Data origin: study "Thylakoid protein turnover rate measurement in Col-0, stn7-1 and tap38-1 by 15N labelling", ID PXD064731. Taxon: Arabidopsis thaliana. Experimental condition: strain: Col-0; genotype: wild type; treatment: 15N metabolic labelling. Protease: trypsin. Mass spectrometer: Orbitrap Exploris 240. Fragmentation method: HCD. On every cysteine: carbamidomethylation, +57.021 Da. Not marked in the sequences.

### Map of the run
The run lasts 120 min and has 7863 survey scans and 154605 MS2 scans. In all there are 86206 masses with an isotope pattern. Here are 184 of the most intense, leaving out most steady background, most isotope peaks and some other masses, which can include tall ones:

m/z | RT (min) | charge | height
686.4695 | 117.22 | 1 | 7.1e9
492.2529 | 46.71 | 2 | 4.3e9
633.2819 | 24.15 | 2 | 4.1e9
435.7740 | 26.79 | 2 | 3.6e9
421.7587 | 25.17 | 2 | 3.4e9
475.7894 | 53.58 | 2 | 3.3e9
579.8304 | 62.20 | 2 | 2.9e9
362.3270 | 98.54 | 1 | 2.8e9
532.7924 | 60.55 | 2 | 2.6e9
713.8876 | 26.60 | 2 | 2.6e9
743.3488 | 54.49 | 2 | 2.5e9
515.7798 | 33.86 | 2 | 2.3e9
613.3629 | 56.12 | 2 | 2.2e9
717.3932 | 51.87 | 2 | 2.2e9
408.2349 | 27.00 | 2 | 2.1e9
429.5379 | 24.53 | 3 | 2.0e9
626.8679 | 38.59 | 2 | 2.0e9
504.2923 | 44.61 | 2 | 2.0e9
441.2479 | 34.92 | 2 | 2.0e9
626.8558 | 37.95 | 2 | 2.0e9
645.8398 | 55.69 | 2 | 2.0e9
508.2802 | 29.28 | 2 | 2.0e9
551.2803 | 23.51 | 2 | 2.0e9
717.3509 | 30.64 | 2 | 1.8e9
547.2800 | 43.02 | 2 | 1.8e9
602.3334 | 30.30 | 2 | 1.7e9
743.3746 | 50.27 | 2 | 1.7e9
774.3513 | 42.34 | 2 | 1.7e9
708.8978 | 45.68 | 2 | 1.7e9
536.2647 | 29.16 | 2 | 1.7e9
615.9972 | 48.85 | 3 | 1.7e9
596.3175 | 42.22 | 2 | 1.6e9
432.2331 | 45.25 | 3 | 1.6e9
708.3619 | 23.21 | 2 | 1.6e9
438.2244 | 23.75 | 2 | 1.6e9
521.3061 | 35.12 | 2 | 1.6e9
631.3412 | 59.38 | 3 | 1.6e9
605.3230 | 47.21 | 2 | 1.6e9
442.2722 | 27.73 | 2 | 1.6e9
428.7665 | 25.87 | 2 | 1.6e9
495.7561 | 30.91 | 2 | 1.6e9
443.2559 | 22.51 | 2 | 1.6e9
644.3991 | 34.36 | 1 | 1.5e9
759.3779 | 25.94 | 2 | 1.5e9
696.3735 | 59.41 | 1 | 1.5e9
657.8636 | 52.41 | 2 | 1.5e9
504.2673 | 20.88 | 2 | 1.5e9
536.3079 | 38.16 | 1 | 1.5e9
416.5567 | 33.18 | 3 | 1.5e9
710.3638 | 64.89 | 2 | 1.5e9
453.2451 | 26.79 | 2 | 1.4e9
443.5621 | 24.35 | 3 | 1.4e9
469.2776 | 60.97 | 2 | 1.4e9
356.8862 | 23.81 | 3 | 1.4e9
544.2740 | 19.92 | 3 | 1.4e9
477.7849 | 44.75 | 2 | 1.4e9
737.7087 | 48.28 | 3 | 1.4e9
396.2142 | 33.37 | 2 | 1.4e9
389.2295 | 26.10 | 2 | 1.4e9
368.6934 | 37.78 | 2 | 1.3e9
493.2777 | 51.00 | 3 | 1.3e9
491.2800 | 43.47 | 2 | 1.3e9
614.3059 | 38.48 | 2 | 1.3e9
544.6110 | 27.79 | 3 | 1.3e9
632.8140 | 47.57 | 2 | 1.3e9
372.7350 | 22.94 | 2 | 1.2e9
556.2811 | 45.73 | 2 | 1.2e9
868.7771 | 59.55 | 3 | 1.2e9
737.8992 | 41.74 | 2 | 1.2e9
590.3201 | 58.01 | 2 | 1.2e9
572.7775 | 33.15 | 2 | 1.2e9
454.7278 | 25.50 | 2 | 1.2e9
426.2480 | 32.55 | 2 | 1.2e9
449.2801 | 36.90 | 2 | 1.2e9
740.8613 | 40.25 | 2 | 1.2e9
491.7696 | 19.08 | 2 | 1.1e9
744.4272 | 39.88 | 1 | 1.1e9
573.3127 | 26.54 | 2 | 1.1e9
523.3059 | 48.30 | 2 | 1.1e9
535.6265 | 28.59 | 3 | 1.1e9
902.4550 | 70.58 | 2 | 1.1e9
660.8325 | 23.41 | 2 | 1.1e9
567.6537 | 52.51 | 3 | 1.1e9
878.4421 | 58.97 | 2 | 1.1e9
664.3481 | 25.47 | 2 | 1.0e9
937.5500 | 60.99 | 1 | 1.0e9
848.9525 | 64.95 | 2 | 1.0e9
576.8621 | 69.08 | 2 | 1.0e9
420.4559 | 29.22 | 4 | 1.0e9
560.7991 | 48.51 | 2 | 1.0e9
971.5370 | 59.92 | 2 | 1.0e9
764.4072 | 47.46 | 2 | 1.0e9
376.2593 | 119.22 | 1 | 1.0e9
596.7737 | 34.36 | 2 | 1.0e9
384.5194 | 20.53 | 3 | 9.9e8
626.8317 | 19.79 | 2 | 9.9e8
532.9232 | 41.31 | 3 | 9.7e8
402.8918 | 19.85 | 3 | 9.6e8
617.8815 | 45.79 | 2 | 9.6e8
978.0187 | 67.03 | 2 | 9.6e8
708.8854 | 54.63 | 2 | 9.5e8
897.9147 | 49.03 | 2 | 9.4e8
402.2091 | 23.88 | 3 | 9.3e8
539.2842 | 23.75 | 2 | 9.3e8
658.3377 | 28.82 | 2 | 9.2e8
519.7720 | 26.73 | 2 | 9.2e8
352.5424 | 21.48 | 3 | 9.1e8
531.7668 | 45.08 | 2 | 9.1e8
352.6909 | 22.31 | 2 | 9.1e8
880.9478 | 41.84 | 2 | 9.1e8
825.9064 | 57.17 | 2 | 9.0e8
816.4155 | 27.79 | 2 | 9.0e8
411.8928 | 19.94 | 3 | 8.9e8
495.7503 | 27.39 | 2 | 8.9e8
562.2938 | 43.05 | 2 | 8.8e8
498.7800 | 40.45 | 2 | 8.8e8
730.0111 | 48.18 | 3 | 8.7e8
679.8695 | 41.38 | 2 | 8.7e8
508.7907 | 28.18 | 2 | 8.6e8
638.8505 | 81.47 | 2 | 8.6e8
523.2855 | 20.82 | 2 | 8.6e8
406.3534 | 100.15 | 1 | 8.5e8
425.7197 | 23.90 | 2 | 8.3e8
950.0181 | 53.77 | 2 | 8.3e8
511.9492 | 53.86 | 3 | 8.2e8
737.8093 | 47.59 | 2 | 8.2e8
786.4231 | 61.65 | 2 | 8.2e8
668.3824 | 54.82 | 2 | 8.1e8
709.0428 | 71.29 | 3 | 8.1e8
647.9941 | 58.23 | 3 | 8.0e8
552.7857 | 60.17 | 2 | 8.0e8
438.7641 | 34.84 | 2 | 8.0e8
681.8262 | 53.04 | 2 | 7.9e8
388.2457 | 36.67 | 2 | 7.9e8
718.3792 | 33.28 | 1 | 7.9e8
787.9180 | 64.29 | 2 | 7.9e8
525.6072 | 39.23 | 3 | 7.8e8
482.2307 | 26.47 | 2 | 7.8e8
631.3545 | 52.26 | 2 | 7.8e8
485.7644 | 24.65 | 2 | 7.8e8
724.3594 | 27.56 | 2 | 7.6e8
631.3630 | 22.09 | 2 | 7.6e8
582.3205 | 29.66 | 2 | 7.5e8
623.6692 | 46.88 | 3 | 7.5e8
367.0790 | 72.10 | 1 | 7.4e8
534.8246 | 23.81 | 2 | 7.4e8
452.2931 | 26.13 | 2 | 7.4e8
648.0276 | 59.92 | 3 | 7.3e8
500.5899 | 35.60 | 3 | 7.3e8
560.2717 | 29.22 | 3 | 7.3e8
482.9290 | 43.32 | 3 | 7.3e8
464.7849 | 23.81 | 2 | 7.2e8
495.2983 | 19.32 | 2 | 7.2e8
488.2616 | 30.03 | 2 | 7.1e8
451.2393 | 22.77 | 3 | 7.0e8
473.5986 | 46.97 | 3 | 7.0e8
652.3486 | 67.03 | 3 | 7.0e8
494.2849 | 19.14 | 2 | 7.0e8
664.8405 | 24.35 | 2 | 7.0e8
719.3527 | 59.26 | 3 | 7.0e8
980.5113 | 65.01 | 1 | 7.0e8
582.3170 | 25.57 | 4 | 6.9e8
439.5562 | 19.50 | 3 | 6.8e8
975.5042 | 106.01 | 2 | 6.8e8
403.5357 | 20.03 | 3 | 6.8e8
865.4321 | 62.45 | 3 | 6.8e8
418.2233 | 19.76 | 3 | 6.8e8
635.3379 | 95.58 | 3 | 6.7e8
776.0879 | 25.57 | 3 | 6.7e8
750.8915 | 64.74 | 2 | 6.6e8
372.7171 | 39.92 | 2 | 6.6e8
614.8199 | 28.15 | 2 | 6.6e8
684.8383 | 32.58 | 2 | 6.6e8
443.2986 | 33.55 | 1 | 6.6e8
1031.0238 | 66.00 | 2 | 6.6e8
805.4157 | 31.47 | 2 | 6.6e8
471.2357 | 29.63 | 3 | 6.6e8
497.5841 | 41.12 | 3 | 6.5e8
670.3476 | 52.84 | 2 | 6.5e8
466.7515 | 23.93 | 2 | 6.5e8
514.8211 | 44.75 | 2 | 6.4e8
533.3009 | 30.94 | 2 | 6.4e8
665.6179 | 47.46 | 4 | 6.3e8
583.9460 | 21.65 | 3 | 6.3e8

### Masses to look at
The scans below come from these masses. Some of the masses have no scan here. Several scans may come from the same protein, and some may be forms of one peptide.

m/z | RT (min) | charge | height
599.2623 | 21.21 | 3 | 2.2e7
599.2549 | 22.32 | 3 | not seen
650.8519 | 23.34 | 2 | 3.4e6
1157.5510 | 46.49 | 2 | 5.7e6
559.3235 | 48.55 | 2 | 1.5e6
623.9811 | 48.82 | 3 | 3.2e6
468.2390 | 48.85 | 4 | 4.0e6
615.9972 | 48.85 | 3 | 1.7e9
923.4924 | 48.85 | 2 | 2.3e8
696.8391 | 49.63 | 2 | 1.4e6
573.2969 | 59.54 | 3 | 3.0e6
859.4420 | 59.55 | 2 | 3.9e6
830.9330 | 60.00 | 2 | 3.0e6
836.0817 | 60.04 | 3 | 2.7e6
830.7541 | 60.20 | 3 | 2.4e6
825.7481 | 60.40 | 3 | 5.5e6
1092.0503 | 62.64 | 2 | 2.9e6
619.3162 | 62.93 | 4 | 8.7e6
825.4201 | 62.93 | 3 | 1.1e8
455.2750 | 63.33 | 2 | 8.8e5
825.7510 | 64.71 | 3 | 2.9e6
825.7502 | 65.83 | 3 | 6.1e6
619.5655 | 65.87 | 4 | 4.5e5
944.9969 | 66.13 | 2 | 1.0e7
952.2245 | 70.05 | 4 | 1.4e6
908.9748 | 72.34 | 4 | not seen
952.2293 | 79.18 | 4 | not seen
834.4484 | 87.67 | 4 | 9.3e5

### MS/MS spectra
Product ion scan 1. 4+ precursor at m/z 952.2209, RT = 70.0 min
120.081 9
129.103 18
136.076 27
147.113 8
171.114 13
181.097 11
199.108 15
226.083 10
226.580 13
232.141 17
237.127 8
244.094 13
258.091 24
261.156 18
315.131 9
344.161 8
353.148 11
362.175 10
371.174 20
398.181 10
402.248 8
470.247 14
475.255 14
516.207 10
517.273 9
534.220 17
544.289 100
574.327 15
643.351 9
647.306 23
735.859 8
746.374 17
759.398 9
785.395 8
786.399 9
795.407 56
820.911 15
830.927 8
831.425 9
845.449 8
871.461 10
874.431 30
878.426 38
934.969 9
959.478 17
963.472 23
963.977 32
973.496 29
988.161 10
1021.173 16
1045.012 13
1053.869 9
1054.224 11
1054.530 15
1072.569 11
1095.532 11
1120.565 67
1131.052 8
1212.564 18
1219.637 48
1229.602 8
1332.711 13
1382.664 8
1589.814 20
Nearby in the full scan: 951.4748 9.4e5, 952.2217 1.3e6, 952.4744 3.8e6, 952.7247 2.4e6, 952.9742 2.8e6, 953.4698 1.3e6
Candidate: GDPTYLVVENDKTLATYGIN[Deamidated]AVCTHLGCVVPWNK - 98%
Source protein: Cytochrome b6-f complex iron-sulfur subunit, chloroplastic (petC, Q9ZR03)
Identified fragments: 544.289: y4; 1120.565: b31+++; 878.426: y15++; 963.977: y17++ isotope; 136.076: imm. Y; 963.472: y17++; 647.306: b6; 129.103: y1-H2O; 261.156: y2; 534.220: b5; 746.374: b7; 959.478: y8; 820.911: y14++; 199.108: internal-PT; 574.327: internal-PTYLV; 475.255: internal-PTYL; 244.094: internal-EN; 1045.012: y18++; 171.114: internal-GI; 1095.532: y19++; 353.148: b4-H2O; 1072.569: y9; 181.097: internal-PT-H2O; 398.181: internal-PWN; 226.083: internal-EN-H2O; 362.175: internal-PTY; 516.207: b5-H2O; 934.969: y16++; 643.351: y5; 1053.869: y28+++; 1131.052: y20++; 147.113: y1; 785.395: y13++; 344.161: internal-PTY-H2O; 845.449: b8; 1229.602: y22-NH3++; 735.859: y12++

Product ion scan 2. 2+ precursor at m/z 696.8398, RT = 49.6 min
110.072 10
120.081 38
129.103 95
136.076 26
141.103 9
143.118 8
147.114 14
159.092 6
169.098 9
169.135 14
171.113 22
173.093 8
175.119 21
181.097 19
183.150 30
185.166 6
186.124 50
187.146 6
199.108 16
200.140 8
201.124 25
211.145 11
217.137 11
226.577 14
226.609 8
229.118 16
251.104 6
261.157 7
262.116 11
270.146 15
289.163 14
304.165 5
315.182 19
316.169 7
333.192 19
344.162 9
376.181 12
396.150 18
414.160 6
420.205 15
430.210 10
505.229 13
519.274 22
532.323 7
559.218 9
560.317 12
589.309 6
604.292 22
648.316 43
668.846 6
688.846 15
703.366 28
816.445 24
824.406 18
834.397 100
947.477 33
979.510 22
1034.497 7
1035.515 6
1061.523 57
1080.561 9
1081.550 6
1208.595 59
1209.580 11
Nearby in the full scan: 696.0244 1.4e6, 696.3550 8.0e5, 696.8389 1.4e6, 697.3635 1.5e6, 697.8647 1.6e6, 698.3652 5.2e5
Candidate: [Carbamyl]-GDPTYLVVENDK - 80% / none of these - 20%
Source protein: Cytochrome b6-f complex iron-sulfur subunit, chloroplastic (petC, Q9ZR03), if the peptide is right
Identified fragments: 129.103: y1-H2O; 703.366: y6; 136.076: imm. Y; 816.445: y7; 979.510: y8; 604.292: y5; 396.150: b4-H2O; 147.114: y1; 505.229: y4; 376.181: y3; 559.218: b5-H2O; 1080.561: y9; 589.309: y10++; 414.160: b4

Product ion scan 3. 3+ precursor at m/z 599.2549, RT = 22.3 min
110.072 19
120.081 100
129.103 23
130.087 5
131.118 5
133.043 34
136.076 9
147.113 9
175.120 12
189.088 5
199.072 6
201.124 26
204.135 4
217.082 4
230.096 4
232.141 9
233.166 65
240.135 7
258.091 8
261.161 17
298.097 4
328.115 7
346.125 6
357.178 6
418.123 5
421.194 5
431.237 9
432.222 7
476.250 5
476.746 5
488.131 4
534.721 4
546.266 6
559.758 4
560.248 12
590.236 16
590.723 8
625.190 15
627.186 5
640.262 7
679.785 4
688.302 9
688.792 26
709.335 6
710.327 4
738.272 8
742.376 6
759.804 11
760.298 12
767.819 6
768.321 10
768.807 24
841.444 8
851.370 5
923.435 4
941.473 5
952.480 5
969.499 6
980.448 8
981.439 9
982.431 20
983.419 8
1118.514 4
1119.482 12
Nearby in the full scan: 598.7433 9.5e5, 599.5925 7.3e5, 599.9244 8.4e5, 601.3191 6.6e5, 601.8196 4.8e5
Candidate: FLCPCHGSQYNAQ[Deamidated]GR - 50% / FLCPCHGSQYN[Deamidated]AQGR - 35%
Source protein: Cytochrome b6-f complex iron-sulfur subunit, chloroplastic (petC, Q9ZR03)
Identified fragments under the best match: 120.081: imm. F; 233.166: a2; 133.043: imm. C(cam); 110.072: imm. H; 261.161: b2; 175.120: y1; 759.804: y13-NH3++; 768.321: y13++; 981.439: y9; 136.076: imm. Y; 232.141: y2; 688.302: y12++; 258.091: internal-CP; 432.222: y4; 709.335: y6; 546.266: y5; 421.194: b3; 418.123: internal-CPC; 230.096: internal-CP-CO; 559.758: y10++; 679.785: y12-NH3++; 1118.514: y10; 298.097: internal-CH

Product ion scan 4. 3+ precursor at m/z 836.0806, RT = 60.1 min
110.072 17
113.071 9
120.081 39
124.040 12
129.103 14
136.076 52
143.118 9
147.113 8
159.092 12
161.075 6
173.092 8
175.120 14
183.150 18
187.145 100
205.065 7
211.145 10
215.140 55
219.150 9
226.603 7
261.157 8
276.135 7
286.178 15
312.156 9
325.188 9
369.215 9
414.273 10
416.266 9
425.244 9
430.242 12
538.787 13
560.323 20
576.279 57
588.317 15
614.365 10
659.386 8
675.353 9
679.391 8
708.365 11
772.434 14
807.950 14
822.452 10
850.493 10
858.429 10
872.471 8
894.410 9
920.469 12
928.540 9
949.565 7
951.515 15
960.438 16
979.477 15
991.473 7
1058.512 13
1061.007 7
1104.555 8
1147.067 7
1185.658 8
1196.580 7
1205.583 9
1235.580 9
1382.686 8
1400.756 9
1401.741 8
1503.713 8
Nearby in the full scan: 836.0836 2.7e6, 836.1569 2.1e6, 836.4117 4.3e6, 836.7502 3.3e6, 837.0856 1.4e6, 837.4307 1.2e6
Candidate: TLATYGINAVCTHLGCVVPW[Dioxidation]NK - 40% / none of these - 60%
Source protein: Cytochrome b6-f complex iron-sulfur subunit, chloroplastic (petC, Q9ZR03), if the peptide is right
Identified fragments: 187.145: a2; 576.279: y4; 215.140: b2; 136.076: imm. Y; 110.072: imm. H; 286.178: b3; 129.103: y1-H2O; 159.092: imm. W; 369.215: b4-H2O; 675.353: y5; 147.113: y1; 261.157: y2; 1104.555: y9; 991.473: y8

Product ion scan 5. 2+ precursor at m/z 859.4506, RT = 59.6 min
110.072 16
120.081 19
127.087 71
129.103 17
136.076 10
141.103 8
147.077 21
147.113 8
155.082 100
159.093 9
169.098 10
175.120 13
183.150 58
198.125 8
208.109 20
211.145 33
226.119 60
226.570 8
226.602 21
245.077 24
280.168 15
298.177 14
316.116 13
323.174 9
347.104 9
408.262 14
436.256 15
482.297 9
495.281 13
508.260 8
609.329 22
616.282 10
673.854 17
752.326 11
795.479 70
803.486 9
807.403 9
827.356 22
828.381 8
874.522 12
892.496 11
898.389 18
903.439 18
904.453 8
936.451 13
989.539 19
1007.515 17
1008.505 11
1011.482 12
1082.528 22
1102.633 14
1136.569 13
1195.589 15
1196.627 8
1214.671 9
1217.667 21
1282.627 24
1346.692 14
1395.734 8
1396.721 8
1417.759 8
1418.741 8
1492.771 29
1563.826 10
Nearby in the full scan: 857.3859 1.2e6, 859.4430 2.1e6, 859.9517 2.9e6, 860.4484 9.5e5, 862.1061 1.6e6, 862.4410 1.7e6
Candidate: GPAPLSLALAHADIDEAG - 99%
Source protein: Cytochrome b6-f complex iron-sulfur subunit, chloroplastic (petC, Q9ZR03)
Identified fragments: 155.082: b2; 127.087: a2; 226.119: b3; 183.150: internal-PL-CO; 211.145: internal-PL; 1492.771: y15; 245.077: internal-DE; 1282.627: y13; 1082.528: y11; 827.356: y8; 147.077: y2; 208.109: b3-H2O; 898.389: y9; 110.072: imm. H; 280.168: internal-PLS-H2O; 1195.589: y12; 436.256: b5; 408.262: a5; 298.177: internal-PLS; 316.116: internal-DEA; 1011.482: y10; 169.098: internal-PA; 1563.826: y16; 323.174: b4; 482.297: internal-PLSLA; 1214.671: b13; 141.103: internal-PA-CO; 198.125: a3; 1395.734: y14; 1196.627: b13-H2O

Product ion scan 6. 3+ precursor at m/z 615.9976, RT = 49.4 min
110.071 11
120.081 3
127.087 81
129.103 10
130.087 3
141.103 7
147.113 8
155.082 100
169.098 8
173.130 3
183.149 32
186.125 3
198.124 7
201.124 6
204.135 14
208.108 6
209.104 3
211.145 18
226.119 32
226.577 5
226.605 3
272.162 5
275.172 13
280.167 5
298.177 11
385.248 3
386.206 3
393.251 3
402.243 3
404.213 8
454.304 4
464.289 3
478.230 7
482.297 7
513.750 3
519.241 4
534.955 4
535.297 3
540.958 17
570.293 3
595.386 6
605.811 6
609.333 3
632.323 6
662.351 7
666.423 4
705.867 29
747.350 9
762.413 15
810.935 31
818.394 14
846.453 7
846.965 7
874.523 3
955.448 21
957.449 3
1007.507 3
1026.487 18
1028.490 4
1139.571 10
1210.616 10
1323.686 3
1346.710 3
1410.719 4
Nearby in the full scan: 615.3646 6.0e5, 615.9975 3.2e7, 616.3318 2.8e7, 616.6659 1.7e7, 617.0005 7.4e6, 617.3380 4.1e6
Against scan 5, this peptide measures about 128.08 Da heavier. Recurring here: that scan's b2 and b3. Moved by the same mass: that scan's y8 to 955.448 (y9 here), y9 to 1026.487 (y10 here), y10 to 1139.571 (y11 here), y11 to 1210.616 (y12 here), y12 to 1323.686 (y13 here).
Candidate: GPAPLSLALAHADIDEAGK - 99%
Source protein: Cytochrome b6-f complex iron-sulfur subunit, chloroplastic (petC, Q9ZR03)
Identified fragments: 155.082: b2; 127.087: a2; 226.119: b3; 183.149: internal-PL-CO; 810.935: y16++; 705.867: y14++; 955.448: y9; 1026.487: y10; 211.145: internal-PL; 540.958: y16+++; 762.413: y15++; 204.135: y2; 818.394: y8; 275.172: y3; 298.177: internal-PLS; 110.071: imm. H; 1210.616: y12; 1139.571: y11; 129.103: y1-H2O; 747.350: y7; 169.098: internal-PA; 147.113: y1; 404.213: y4; 846.453: y17++; 482.297: internal-PLSLA; 198.124: a3; 141.103: internal-PA-CO; 478.230: y9++; 662.351: y13++; 605.811: y12++; 595.386: internal-PLSLAL; 201.124: internal-LS; 632.323: y6; 208.108: b3-H2O; 272.162: internal-SLA; 280.167: internal-PLS-H2O; 519.241: y5; 1410.719: y14; 513.750: y10++; 130.087: y1-NH3; 186.125: y2-H2O; 1323.686: y13; 209.104: internal-AH; 173.130: internal-LS-CO; 385.248: internal-LSLA; 386.206: y4-H2O; 570.293: y11++

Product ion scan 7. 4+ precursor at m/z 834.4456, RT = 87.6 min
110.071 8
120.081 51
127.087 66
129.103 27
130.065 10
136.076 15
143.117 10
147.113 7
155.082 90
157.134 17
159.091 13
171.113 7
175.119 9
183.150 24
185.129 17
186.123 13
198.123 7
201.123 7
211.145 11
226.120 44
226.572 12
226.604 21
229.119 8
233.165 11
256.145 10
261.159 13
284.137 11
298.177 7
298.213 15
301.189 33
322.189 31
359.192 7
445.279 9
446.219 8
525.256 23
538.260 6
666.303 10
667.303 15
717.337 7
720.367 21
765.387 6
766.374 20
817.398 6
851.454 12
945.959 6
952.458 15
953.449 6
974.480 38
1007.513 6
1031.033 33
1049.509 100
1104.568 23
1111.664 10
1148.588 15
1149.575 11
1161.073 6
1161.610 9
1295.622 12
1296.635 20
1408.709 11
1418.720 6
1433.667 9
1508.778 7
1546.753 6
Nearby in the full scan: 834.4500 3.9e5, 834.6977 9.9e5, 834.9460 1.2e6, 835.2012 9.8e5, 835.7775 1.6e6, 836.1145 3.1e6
Candidate: GPAPLSLALAHADIDEAGKVLFVPWVETDFR - 90%
Source protein: Cytochrome b6-f complex iron-sulfur subunit, chloroplastic (petC, Q9ZR03)
Identified fragments: 1049.509: y8; 155.082: b2; 127.087: a2; 120.081: imm. F; 226.120: b3; 322.189: y2; 183.150: internal-PL-CO; 525.256: y8++; 766.374: y6; 185.129: internal-LA; 157.134: internal-LA-CO; 1148.588: y9; 667.303: y5; 298.213: internal-LAL; 952.458: y7; 261.159: internal-LF; 186.123: internal-GK; 159.091: imm. W; 1295.622: y10; 284.137: internal-PW; 1408.709: y11; 211.145: internal-PL; 233.165: internal-LF-CO; 256.145: internal-PW-CO; 175.119: y1; 110.071: imm. H; 229.119: internal-DI; 198.123: a3; 201.123: internal-LS; 298.177: internal-PLS; 538.260: y4

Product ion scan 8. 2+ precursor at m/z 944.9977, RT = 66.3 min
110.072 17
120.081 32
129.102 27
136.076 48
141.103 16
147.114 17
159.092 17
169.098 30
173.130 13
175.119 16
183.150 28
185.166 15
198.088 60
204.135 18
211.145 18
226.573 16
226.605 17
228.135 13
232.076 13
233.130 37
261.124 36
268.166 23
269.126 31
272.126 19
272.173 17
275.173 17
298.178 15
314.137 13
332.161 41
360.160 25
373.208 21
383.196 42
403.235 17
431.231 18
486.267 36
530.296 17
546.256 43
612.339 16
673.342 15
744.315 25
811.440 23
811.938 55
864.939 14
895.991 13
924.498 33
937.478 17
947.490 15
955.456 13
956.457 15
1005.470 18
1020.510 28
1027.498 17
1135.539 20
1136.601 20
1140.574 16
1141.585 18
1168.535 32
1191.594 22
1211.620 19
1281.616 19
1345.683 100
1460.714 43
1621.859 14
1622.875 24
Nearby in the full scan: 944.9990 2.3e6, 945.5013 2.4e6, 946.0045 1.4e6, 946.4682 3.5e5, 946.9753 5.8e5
Candidate: unassigned

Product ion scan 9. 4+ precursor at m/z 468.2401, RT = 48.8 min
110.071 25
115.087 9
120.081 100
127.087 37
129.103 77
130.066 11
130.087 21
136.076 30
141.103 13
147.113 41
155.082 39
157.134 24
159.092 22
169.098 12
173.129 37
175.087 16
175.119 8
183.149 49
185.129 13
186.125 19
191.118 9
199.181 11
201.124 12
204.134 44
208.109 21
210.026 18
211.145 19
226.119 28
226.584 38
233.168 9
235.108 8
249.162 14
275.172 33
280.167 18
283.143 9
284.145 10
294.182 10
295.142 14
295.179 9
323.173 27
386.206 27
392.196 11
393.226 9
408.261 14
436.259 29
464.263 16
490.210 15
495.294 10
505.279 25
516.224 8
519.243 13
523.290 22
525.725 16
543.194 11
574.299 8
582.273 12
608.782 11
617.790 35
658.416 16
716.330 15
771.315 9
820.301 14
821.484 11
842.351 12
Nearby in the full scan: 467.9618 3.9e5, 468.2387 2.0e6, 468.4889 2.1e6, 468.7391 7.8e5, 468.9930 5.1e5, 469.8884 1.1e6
Compared with scan 6, this peptide measures about 23.96 Da heavier. The peaks in common include scan 6's b2, b3, y1, y2, y3 and y5. Shifted by that mass, divided by the ion's charge: that scan's y7 to 771.315, y8 to 842.351, y9++ to 490.210, y10++ to 525.725, y11++ to 582.273.
Candidate: GPAPLSLALAHADIDEAGK plus an aluminium ion in place of three protons (+23.958 Da), site not determined - 90%
Source protein: Cytochrome b6-f complex iron-sulfur subunit, chloroplastic (petC, Q9ZR03)
Identified fragments: 129.103: y1-H2O; 183.149: internal-PL-CO; 204.134: y2; 147.113: y1; 155.082: b2; 127.087: a2; 173.129: internal-LS-CO; 617.790: y12++; 275.172: y3; 436.259: b5; 226.119: b3; 323.173: b4; 386.206: y4-H2O; 505.279: b6-H2O; 110.071: imm. H; 157.134: internal-LA-CO; 523.290: b6; 130.087: y1-NH3; 208.109: b3-H2O; 186.125: y2-H2O; 211.145: internal-PL; 525.725: y10++; 490.210: y9++; 408.261: a5; 519.243: y5; 141.103: internal-PA-CO; 185.129: internal-LA; 169.098: internal-PA; 201.124: internal-LS; 582.273: y11++; 842.351: y8; 608.782: y12-H2O++; 495.294: a6; 393.226: internal-ALAH; 771.315: y7; 295.179: a4

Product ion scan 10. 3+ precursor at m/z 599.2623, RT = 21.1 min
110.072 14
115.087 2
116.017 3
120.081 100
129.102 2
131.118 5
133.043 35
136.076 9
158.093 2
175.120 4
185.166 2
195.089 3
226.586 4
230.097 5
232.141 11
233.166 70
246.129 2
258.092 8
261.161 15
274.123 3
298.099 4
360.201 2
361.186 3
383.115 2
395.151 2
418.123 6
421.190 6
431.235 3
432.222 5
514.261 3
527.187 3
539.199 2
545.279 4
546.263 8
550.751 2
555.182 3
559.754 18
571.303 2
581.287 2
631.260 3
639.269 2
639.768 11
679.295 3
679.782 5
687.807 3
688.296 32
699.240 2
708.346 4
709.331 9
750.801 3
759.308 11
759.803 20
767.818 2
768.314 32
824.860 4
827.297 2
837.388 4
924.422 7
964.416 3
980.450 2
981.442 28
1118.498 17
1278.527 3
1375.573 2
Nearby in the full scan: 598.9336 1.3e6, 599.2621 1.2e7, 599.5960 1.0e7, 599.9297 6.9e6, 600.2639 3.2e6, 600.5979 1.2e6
Candidate: FLCPCHGSQYNAQ[Deamidated]GR - 70% / FLCPCHGSQYN[Deamidated]AQGR - 15% / FLCPCHGSQ[Deamidated]YNAQGR - 10%
Source protein: Cytochrome b6-f complex iron-sulfur subunit, chloroplastic (petC, Q9ZR03)
Identified fragments under the best match: 120.081: imm. F; 233.166: a2; 133.043: imm. C(cam); 688.296: y12++; 768.314: y13++; 981.442: y9; 759.803: y13-NH3++; 559.754: y10++; 1118.498: y10; 261.161: b2; 110.072: imm. H; 232.141: y2; 759.308: y13-H2O++; 639.768: y11++; 709.331: y6; 136.076: imm. Y; 258.092: internal-CP; 546.263: y5; 924.422: y8; 418.123: internal-CPC; 421.190: b3; 432.222: y4; 230.097: internal-CP-CO; 679.782: y12-NH3++; 175.120: y1; 824.860: y14++; 298.099: internal-CH; 837.388: y7; 274.123: internal-LC; 1278.527: y11; 361.186: y3; 555.182: internal-CPCH; 631.260: y11-NH3++; 964.416: y9-NH3; 195.089: internal-HG; 679.295: y12-H2O++; 158.093: y1-NH3; 246.129: internal-LC-CO; 395.151: internal-PCH; 550.751: y10-H2O++; 1375.573: y12

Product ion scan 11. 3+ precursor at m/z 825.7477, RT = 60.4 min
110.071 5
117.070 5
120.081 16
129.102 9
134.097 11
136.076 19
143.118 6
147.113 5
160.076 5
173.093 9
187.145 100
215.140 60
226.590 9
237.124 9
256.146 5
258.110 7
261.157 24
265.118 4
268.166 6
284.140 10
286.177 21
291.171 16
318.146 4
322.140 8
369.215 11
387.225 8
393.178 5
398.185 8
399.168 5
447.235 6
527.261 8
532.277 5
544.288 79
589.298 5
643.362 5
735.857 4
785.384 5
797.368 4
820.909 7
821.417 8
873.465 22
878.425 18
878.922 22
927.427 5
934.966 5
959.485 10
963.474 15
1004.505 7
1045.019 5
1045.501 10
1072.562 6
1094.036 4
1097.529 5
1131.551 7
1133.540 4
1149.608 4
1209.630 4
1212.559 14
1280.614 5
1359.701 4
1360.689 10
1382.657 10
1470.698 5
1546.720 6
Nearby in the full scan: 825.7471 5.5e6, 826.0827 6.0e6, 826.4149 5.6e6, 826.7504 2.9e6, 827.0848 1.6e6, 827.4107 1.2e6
Against scan 1, the neutral mass is about 1330.63 Da lighter. Recurring here: that scan's y9, y12++, y13++, y14++, y15++, y16++, y17++ and y18++.
Candidate: TLATYGIN[Deamidated]AVCTHLGCVVPWNK - 98%
Source protein: Cytochrome b6-f complex iron-sulfur subunit, chloroplastic (petC, Q9ZR03)
Identified fragments: 187.145: a2; 544.288: y4; 215.140: b2; 261.157: y2; 878.922: y15++ isotope; 286.177: b3; 136.076: imm. Y; 878.425: y15++; 963.474: y17++; 369.215: b4-H2O; 959.485: y8; 284.140: internal-PW; 129.102: y1-H2O; 173.093: internal-AT; 237.124: internal-TY-CO; 527.261: y4-NH3; 821.417: y14++ isotope; 387.225: b4; 322.140: internal-TYG; 398.185: internal-PWN; 820.909: y14++; 268.166: b3-H2O; 447.235: y3; 1072.562: y9; 1470.698: y12; 934.966: y16++; 643.362: y5; 393.178: internal-ATYG; 256.146: internal-PW-CO; 147.113: y1; 785.384: y13++; 589.298: b6-H2O; 532.277: b5-H2O; 1045.019: y18++; 110.071: imm. H; 735.857: y12++; 265.118: internal-TY; 1209.630: y10

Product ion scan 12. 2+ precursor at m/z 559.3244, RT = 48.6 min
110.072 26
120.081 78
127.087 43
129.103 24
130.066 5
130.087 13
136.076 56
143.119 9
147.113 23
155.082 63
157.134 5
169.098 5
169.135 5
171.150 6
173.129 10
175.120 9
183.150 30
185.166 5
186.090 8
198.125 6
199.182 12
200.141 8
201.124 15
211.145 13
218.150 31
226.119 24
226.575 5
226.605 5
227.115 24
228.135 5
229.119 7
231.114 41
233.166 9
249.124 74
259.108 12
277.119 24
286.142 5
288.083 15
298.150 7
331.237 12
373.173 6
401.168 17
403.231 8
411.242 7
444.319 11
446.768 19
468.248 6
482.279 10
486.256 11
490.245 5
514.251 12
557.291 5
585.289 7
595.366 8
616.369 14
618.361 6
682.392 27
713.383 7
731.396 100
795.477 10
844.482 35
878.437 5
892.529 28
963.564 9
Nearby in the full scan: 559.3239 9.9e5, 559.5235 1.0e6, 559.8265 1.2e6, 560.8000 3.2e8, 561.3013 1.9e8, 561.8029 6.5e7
Compared with scan 5, the neutral mass is about 600.25 Da lighter. Shared peaks include that scan's b2 and b3. Shifted by that mass: scan 5's y11 to 482.279 (y5 here), y14 to 795.477 (y8 here), y15 to 892.529 (y9 here), y16 to 963.564 (y10 here).
Candidate: GPAPLSLALAHA - 99%
Source protein: Cytochrome b6-f complex iron-sulfur subunit, chloroplastic (petC, Q9ZR03)
Identified fragments: 155.082: b2; 127.087: a2; 892.529: y9; 682.392: y7; 110.072: imm. H; 227.115: y2; 226.119: b3; 446.768: y9++; 795.477: y8; 482.279: y5; 963.564: y10; 595.366: y6; 298.150: y3; 411.242: y4; 198.125: a3; 618.361: b7-H2O

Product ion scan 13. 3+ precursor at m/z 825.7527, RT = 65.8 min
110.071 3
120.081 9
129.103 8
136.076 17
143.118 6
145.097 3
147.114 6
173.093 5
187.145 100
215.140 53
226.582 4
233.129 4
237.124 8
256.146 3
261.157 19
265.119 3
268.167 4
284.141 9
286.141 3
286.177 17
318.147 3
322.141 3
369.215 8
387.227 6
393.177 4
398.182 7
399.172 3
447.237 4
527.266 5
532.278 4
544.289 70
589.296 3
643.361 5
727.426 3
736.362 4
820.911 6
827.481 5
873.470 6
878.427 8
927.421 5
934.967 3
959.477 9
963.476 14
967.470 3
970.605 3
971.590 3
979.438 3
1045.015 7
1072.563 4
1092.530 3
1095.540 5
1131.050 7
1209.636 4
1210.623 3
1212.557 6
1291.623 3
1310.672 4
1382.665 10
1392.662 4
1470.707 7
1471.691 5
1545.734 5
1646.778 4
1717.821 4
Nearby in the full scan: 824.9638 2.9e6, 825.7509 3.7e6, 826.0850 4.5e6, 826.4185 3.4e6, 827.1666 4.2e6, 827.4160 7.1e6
The same precursor as scan 11, but 5 min later. Recurring here: that scan's y9, y10, y12, y14++, y15++, y16++, y17++ and y18++.
Candidate: TLATYGIN[Deamidated]AVCTHLGCVVPWNK - 98%
Source protein: Cytochrome b6-f complex iron-sulfur subunit, chloroplastic (petC, Q9ZR03)
Identified fragments: 187.145: a2; 544.289: y4; 215.140: b2; 261.157: y2; 286.177: b3; 136.076: imm. Y; 963.476: y17++; 284.141: internal-PW; 959.477: y8; 878.427: y15++; 129.103: y1-H2O; 369.215: b4-H2O; 237.124: internal-TY-CO; 1045.015: y18++; 1131.050: y20++; 1470.707: y12; 398.182: internal-PWN; 820.911: y14++; 387.227: b4; 147.114: y1; 643.361: y5; 173.093: internal-AT; 527.266: y4-NH3; 1095.540: y19++; 1072.563: y9; 447.237: y3; 1209.636: y10; 532.278: b5-H2O; 393.177: internal-ATYG; 1310.672: y11; 268.167: b3-H2O; 256.146: internal-PW-CO; 934.967: y16++; 322.141: internal-TYG; 145.097: internal-AT-CO; 286.141: internal-GIN[Deamidated]; 265.119: internal-TY; 110.071: imm. H; 589.296: b6-H2O

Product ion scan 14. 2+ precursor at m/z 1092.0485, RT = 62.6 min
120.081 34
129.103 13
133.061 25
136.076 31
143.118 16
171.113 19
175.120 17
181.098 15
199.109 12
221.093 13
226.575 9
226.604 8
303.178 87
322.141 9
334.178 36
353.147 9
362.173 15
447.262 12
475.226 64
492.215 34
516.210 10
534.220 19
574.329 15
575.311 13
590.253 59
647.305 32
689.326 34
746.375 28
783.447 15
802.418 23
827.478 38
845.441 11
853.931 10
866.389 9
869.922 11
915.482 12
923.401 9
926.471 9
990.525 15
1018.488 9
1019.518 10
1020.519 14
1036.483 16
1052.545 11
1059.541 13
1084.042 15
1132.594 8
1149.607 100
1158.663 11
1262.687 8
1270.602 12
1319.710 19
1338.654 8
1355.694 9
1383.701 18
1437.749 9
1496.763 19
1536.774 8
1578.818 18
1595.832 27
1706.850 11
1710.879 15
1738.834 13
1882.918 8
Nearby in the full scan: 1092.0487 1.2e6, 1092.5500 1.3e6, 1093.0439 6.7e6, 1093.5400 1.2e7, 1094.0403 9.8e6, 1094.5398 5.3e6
Compared with scan 1, the neutral mass is about 1622.77 Da lighter. Recurring here: scan 1's b5, b6, b7 and b8.
Candidate: GDPTYLVVENDKTLATYGIN - 85% / none of these - 15%
Source protein: Cytochrome b6-f complex iron-sulfur subunit, chloroplastic (petC, Q9ZR03)
Identified fragments: 647.305: b6; 136.076: imm. Y; 746.375: b7; 133.061: y1; 534.220: b5; 845.441: b8; 516.210: b5-H2O; 353.147: b4-H2O; 1338.654: y12

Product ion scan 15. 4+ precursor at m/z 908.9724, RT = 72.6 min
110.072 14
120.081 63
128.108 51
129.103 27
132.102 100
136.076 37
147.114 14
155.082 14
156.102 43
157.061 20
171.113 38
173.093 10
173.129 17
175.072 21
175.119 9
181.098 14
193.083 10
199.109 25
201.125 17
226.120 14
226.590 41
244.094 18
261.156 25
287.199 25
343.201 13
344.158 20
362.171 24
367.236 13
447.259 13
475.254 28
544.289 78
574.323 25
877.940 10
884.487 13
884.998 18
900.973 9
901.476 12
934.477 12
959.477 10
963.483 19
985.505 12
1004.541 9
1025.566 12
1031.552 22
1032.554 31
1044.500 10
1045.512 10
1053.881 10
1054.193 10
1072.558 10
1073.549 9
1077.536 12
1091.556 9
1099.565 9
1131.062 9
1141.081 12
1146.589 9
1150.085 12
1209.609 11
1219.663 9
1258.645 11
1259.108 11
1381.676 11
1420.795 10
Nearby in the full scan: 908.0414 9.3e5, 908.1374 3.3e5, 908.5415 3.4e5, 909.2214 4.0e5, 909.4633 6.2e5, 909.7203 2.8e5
Against scan 1, this peptide measures about 172.99 Da lighter. Recurring here: scan 1's y1, y2, y4, y8 and y9.
Candidate: PTYLVVENDKTLATYGINAVCTHLGCVVPWNK - 90%
Source protein: Cytochrome b6-f complex iron-sulfur subunit, chloroplastic (petC, Q9ZR03)
Identified fragments: 544.289: y4; 171.113: a2; 136.076: imm. Y; 1032.554: b19++; 475.254: b4; 129.103: y1-H2O; 199.109: b2; 574.323: b5; 261.156: y2; 362.171: b3; 344.158: b3-H2O; 181.098: b2-H2O; 110.072: imm. H; 147.114: y1; 447.259: a4; 934.477: y16++; 1209.609: y10; 1044.500: y18++; 877.940: y15++; 1072.558: y9; 959.477: y8; 1073.549: b20-NH3++

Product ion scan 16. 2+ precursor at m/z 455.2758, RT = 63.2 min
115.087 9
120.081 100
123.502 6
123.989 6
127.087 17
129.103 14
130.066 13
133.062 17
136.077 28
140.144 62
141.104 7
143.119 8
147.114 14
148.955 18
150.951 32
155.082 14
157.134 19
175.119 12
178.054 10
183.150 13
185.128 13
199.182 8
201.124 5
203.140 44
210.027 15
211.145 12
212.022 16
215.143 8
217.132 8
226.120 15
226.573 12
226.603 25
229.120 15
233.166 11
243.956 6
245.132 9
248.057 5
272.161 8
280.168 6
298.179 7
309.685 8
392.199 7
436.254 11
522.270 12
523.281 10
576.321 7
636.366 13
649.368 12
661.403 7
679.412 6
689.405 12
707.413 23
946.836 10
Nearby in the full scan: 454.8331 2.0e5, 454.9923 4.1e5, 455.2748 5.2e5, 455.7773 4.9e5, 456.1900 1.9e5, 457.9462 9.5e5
Relative to scan 12, this peptide measures about 208.10 Da lighter. Shared peaks include scan 12's b2 and b3. Moved by the same mass: that scan's y4 to 203.140 (y2 here).
Candidate: GPAPLSLALA - 99%
Source protein: Cytochrome b6-f complex iron-sulfur subunit, chloroplastic (petC, Q9ZR03)
Identified fragments: 203.140: y2; 707.413: b8; 127.087: a2; 226.120: b3; 155.082: b2; 636.366: b7; 185.128: y2-H2O; 689.405: b8-H2O; 436.254: b5; 523.281: b6; 679.412: a8

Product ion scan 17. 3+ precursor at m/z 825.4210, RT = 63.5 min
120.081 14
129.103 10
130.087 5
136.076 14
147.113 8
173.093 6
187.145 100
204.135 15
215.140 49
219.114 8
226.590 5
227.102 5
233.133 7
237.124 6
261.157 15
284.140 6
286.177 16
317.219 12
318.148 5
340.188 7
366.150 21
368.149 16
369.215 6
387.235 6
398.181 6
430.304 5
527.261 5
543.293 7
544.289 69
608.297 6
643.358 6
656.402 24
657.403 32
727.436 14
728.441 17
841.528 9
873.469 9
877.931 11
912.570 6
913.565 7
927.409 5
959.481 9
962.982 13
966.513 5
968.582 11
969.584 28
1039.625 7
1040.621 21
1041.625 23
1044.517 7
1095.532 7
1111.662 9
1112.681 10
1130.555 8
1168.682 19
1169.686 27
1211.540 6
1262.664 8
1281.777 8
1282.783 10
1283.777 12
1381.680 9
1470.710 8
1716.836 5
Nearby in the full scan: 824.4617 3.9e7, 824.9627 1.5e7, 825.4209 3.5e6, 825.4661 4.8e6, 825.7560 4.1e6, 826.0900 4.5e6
Against scan 11, this peptide measures about 0.98 Da lighter. Shared peaks include that scan's b2, b3, y1, y2, y4, y5, y8 and y12. Moved by the same mass, divided by the ion's charge: scan 11's y15++ to 877.931, y17++ to 962.982, y18++ to 1044.517.
Candidate: TLATYGINAVCTHLGCVVPWNK - 99%
Source protein: Cytochrome b6-f complex iron-sulfur subunit, chloroplastic (petC, Q9ZR03)
Identified fragments: 187.145: a2; 544.289: y4; 215.140: b2; 286.177: b3; 261.157: y2; 136.076: imm. Y; 962.982: y17++; 877.931: y15++; 129.103: y1-H2O; 959.481: y8; 147.113: y1; 1470.710: y12; 1130.555: y20++; 1044.517: y18++; 369.215: b4-H2O; 284.140: internal-PW; 398.181: internal-PWN; 643.358: y5; 173.093: internal-AT; 130.087: y1-NH3; 527.261: y4-NH3

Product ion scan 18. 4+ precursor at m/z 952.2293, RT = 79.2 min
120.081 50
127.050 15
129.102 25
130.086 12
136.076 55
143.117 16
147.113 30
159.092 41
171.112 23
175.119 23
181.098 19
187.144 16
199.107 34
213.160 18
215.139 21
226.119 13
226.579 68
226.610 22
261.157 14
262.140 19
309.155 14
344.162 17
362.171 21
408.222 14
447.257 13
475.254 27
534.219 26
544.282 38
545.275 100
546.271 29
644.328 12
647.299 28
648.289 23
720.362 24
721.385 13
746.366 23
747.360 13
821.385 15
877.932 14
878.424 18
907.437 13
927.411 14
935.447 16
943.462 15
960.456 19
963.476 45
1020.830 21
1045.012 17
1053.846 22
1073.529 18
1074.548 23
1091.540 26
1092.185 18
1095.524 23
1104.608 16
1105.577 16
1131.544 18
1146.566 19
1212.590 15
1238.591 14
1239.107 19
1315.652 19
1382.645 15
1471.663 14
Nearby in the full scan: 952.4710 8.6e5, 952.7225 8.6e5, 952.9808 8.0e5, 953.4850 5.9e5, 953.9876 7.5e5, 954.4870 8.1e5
The same precursor as scan 1, but 9 min later. A modification may sit on another residue here, which would move the fragments between the two sites. Shared peaks include that scan's b6, b7, y1, y15++, y17++, y18++, y19++ and y28+++.
Candidate: GDPTYLVVENDKTLATYGINAVCTHLGCVVPWN[Deamidated]K - 85% / none of these - 15%
Source protein: Cytochrome b6-f complex iron-sulfur subunit, chloroplastic (petC, Q9ZR03)
Identified fragments: 545.275: y4; 136.076: imm. Y; 963.476: y17++; 159.092: imm. W; 199.107: internal-PT; 147.113: y1; 647.299: b6; 475.254: internal-PTYL; 534.219: b5; 1091.540: y29+++; 129.102: y1-H2O; 171.112: internal-GI; 746.366: b7; 1095.524: y19++; 1074.548: b20-NH3++; 1053.846: y28+++; 362.171: internal-PTY; 1020.830: y27+++; 215.139: internal-TL; 960.456: y8; 262.140: y2; 181.098: internal-PT-H2O; 1239.107: b23-H2O++; 213.160: internal-LV; 1073.529: y9; 878.424: y15++; 1045.012: y18++; 143.117: internal-GI-CO; 187.144: internal-TL-CO; 821.385: y14++; 1471.663: y12; 644.328: y5; 130.086: y1-NH3

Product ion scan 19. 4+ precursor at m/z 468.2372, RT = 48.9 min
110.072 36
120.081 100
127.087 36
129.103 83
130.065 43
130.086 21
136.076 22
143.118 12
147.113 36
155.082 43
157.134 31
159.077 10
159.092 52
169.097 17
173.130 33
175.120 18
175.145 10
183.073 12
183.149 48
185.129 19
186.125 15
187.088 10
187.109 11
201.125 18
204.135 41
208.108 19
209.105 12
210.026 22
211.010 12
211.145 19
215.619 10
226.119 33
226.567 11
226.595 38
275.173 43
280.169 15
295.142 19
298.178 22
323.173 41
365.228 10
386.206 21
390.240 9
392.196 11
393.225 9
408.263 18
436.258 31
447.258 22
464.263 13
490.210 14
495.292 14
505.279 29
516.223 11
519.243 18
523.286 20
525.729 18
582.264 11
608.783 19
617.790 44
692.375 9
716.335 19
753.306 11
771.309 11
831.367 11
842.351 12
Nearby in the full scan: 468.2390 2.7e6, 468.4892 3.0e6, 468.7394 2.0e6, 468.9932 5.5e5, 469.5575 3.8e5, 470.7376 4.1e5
The same precursor as scan 9 and at about the same time. Recurring here: scan 9's y3, y5, y7, y8, y9++, y10++, y11++ and y12++.
Candidate: GPAPLSLALAHADIDEAGK plus an aluminium ion in place of three protons (+23.958 Da), site not determined - 90%
Source protein: Cytochrome b6-f complex iron-sulfur subunit, chloroplastic (petC, Q9ZR03)
Identified fragments: 129.103: y1-H2O; 183.149: internal-PL-CO; 617.790: y12++; 155.082: b2; 275.173: y3; 204.135: y2; 323.173: b4; 127.087: a2; 147.113: y1; 110.072: imm. H; 226.119: b3; 173.130: internal-LS-CO; 157.134: internal-LA-CO; 436.258: b5; 505.279: b6-H2O; 298.178: internal-PLS; 386.206: y4-H2O; 130.086: y1-NH3; 523.286: b6; 211.145: internal-PL; 185.129: internal-LA; 208.108: b3-H2O; 608.783: y12-H2O++; 408.263: a5; 201.125: internal-LS; 525.729: y10++; 519.243: y5; 169.097: internal-PA; 186.125: y2-H2O; 280.169: internal-PLS-H2O; 490.210: y9++; 495.292: a6; 842.351: y8; 209.105: internal-AH; 753.306: y7-H2O; 582.264: y11++; 187.109: y2-NH3; 771.309: y7; 393.225: internal-ALAH

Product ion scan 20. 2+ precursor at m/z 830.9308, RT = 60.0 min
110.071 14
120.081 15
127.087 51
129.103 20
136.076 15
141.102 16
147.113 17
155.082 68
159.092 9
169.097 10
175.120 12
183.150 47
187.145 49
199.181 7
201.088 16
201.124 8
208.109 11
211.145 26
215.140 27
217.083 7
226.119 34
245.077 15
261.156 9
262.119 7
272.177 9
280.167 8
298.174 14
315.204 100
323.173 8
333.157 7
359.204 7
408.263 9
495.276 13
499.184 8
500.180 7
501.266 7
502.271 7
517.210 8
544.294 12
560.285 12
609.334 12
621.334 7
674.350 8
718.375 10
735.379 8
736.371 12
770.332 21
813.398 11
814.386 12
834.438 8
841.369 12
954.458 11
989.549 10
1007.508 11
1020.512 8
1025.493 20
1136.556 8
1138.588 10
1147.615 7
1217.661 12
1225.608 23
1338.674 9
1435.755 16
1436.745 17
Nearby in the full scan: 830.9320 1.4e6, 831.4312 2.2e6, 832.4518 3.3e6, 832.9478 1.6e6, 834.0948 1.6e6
Relative to scan 5, the neutral mass is about 57.04 Da lighter. Recurring here: that scan's b2, b3 and b4. Shifted by that mass: that scan's y8 to 770.332 (y7 here), y9 to 841.369 (y8 here), y10 to 954.458 (y9 here), y11 to 1025.493 (y10 here), y13 to 1225.608 (y12 here).
Candidate: GPAPLSLALAHADIDEA - 99%
Source protein: Cytochrome b6-f complex iron-sulfur subunit, chloroplastic (petC, Q9ZR03)
Identified fragments: 155.082: b2; 127.087: a2; 226.119: b3; 1225.608: y12; 770.332: y7; 1025.493: y10; 1435.755: y14; 201.088: y2-H2O; 298.174: internal-PLS; 110.071: imm. H; 841.369: y8; 954.458: y9; 208.109: b3-H2O; 718.375: y14++; 1138.588: y11; 1338.674: y13; 280.167: internal-PLS-H2O; 323.173: b4

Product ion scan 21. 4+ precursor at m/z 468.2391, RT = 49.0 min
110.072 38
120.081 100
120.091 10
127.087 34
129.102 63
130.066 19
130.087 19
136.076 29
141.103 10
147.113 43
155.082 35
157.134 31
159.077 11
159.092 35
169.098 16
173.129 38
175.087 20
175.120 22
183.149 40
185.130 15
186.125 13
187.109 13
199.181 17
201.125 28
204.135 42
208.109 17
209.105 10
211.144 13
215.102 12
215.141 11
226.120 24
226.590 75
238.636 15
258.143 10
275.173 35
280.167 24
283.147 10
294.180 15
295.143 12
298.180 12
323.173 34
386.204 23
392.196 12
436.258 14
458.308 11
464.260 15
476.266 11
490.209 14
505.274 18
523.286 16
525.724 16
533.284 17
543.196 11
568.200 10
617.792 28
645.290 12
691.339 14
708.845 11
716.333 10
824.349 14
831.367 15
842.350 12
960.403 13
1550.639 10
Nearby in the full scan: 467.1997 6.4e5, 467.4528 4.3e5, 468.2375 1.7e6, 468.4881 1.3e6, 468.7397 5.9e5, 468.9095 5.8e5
The same precursor as scan 9 and at about the same time. A modification may sit on another residue here, which would move the fragments between the two sites. Recurring here: scan 9's b6, y1, y2, y3, y8, y9++, y10++ and y12++.
Candidate: GPAPLSLALAHADIDEAGK, carrying an aluminium ion in place of three protons (+23.958 Da) at an undetermined site - 90%
Source protein: Cytochrome b6-f complex iron-sulfur subunit, chloroplastic (petC, Q9ZR03)
Identified fragments: 129.102: y1-H2O; 147.113: y1; 204.135: y2; 110.072: imm. H; 275.173: y3; 155.082: b2; 127.087: a2; 323.173: b4; 617.792: y12++; 226.120: b3; 386.204: y4-H2O; 130.087: y1-NH3; 505.274: b6-H2O; 208.109: b3-H2O; 523.286: b6; 525.724: y10++; 490.209: y9++; 436.258: b5; 187.109: y2-NH3; 186.125: y2-H2O; 842.350: y8; 543.196: y5; 708.845: y14-H2O++; 258.143: y3-NH3

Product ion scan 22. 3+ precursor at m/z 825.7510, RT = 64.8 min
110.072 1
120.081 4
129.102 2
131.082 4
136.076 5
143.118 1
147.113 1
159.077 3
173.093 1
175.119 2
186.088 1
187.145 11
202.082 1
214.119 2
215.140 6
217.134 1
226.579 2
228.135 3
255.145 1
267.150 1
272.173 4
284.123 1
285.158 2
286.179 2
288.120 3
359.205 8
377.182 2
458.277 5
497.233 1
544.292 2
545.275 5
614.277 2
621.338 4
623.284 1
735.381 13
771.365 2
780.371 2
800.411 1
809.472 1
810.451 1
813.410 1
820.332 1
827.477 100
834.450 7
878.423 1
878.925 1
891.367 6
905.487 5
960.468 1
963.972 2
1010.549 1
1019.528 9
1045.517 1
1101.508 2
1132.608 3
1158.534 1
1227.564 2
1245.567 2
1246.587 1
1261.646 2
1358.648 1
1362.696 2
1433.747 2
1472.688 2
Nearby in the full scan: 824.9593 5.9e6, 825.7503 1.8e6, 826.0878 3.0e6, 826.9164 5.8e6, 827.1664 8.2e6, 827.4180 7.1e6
The same precursor as scan 13. A modification may sit on another residue here, which would move the fragments between the two sites. Shared peaks include scan 13's b2, b3, y1 and y15++.
Candidate: TLATYGINAVCTHLGCVVPWN[Deamidated]K - 60% / none of these - 40%
Source protein: Cytochrome b6-f complex iron-sulfur subunit, chloroplastic (petC, Q9ZR03), if the peptide is right
Identified fragments: 187.145: a2; 834.450: b8; 215.140: b2; 905.487: b9; 545.275: y4; 136.076: imm. Y; 129.102: y1-H2O; 286.179: b3; 878.925: y15++ isotope; 110.072: imm. H; 147.113: y1; 960.468: y8; 878.423: y15++

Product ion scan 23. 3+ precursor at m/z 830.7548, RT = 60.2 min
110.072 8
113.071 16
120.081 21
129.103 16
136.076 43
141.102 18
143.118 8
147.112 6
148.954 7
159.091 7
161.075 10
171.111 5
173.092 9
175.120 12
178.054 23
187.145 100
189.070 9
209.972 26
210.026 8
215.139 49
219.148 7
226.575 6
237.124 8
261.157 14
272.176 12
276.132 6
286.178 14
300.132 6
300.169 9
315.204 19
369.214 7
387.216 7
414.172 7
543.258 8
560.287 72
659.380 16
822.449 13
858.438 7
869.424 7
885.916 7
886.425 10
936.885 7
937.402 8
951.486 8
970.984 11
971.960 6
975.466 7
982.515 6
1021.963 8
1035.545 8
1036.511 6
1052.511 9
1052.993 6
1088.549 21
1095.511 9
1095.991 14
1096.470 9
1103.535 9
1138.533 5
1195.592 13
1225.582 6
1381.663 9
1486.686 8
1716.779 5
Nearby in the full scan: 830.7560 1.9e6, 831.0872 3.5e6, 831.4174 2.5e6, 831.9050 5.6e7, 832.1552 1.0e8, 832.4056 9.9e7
Compared with scan 17, this peptide measures about 16.00 Da heavier. Recurring here: that scan's b2, b3, y1 and y2. Moved by the same mass, divided by the ion's charge: that scan's y4 to 560.287, y8 to 975.466, y12 to 1486.686, y15++ to 885.916, y17++ to 970.984.
Candidate: TLATYGINAVCTHLGCVVPW[Oxidation]NK - 70% / none of these - 30%
Source protein: Cytochrome b6-f complex iron-sulfur subunit, chloroplastic (petC, Q9ZR03), if the peptide is right
Identified fragments: 187.145: a2; 560.287: y4; 215.139: b2; 136.076: imm. Y; 1088.549: y9; 129.103: y1-H2O; 261.157: y2; 286.178: b3; 970.984: y17++; 886.425: y15++ isotope; 173.092: internal-AT; 1052.511: y18++; 143.118: internal-GI-CO; 543.258: y4-NH3; 110.072: imm. H; 1486.686: y12; 975.466: y8; 369.214: b4-H2O; 885.916: y15++; 159.091: imm. W; 147.112: y1; 300.132: internal-PW[Oxidation]; 171.111: internal-GI; 1138.533: y20++

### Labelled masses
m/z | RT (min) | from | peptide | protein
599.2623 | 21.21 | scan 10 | FLCPCHGSQYNAQ[Deamidated]GR (site uncertain) | petC
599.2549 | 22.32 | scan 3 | FLCPCHGSQYNAQ[Deamidated]GR (site uncertain) | petC
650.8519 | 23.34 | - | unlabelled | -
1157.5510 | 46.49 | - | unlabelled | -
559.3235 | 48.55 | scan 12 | GPAPLSLALAHA | petC
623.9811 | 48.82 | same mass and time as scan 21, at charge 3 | GPAPLSLALAHADIDEAGK with an aluminium ion in place of three protons (+23.958 Da) (unlocalised) | petC
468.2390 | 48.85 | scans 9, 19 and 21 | GPAPLSLALAHADIDEAGK, carrying an aluminium ion in place of three protons (+23.958 Da) at an undetermined site | petC
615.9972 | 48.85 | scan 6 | GPAPLSLALAHADIDEAGK | petC
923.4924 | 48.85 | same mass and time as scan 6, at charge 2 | GPAPLSLALAHADIDEAGK | petC
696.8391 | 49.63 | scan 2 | [Carbamyl]-GDPTYLVVENDK (uncertain) | petC, if the peptide is right
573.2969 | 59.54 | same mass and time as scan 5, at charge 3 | GPAPLSLALAHADIDEAG | petC
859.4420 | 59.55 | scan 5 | GPAPLSLALAHADIDEAG | petC
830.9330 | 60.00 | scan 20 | GPAPLSLALAHADIDEA | petC
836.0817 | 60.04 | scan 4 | TLATYGINAVCTHLGCVVPW[Dioxidation]NK (only a guess) | petC, if the peptide is right
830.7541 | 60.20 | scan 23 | TLATYGINAVCTHLGCVVPW[Oxidation]NK (uncertain) | petC, if the peptide is right
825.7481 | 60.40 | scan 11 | TLATYGIN[Deamidated]AVCTHLGCVVPWNK | petC
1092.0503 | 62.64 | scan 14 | GDPTYLVVENDKTLATYGIN | petC
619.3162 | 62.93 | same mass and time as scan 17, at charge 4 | TLATYGINAVCTHLGCVVPWNK | petC
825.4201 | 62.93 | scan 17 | TLATYGINAVCTHLGCVVPWNK | petC
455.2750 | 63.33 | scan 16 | GPAPLSLALA | petC
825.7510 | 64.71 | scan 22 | TLATYGINAVCTHLGCVVPWN[Deamidated]K (uncertain) | petC, if the peptide is right
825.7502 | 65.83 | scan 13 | TLATYGIN[Deamidated]AVCTHLGCVVPWNK | petC
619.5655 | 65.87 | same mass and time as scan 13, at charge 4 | TLATYGIN[Deamidated]AVCTHLGCVVPWNK | petC
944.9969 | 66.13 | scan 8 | unlabelled | -
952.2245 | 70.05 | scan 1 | GDPTYLVVENDKTLATYGIN[Deamidated]AVCTHLGCVVPWNK | petC
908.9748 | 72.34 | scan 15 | PTYLVVENDKTLATYGINAVCTHLGCVVPWNK | petC
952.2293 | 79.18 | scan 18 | GDPTYLVVENDKTLATYGINAVCTHLGCVVPWN[Deamidated]K | petC
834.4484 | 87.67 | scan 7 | GPAPLSLALAHADIDEAGKVLFVPWVETDFR | petC

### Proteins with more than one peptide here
- Scans 1, 3, 5, 6, 7, 9, 10, 11, 12, 13, 14, 15, 16, 17, 18, 19, 20 and 21: 11 peptides of Cytochrome b6-f complex iron-sulfur subunit, chloroplastic (petC, Q9ZR03). These scans cover residues 135-168, 173-187 and 191-221 of its 229 residues. Scans 2, 4, 22 and 23 may belong here too.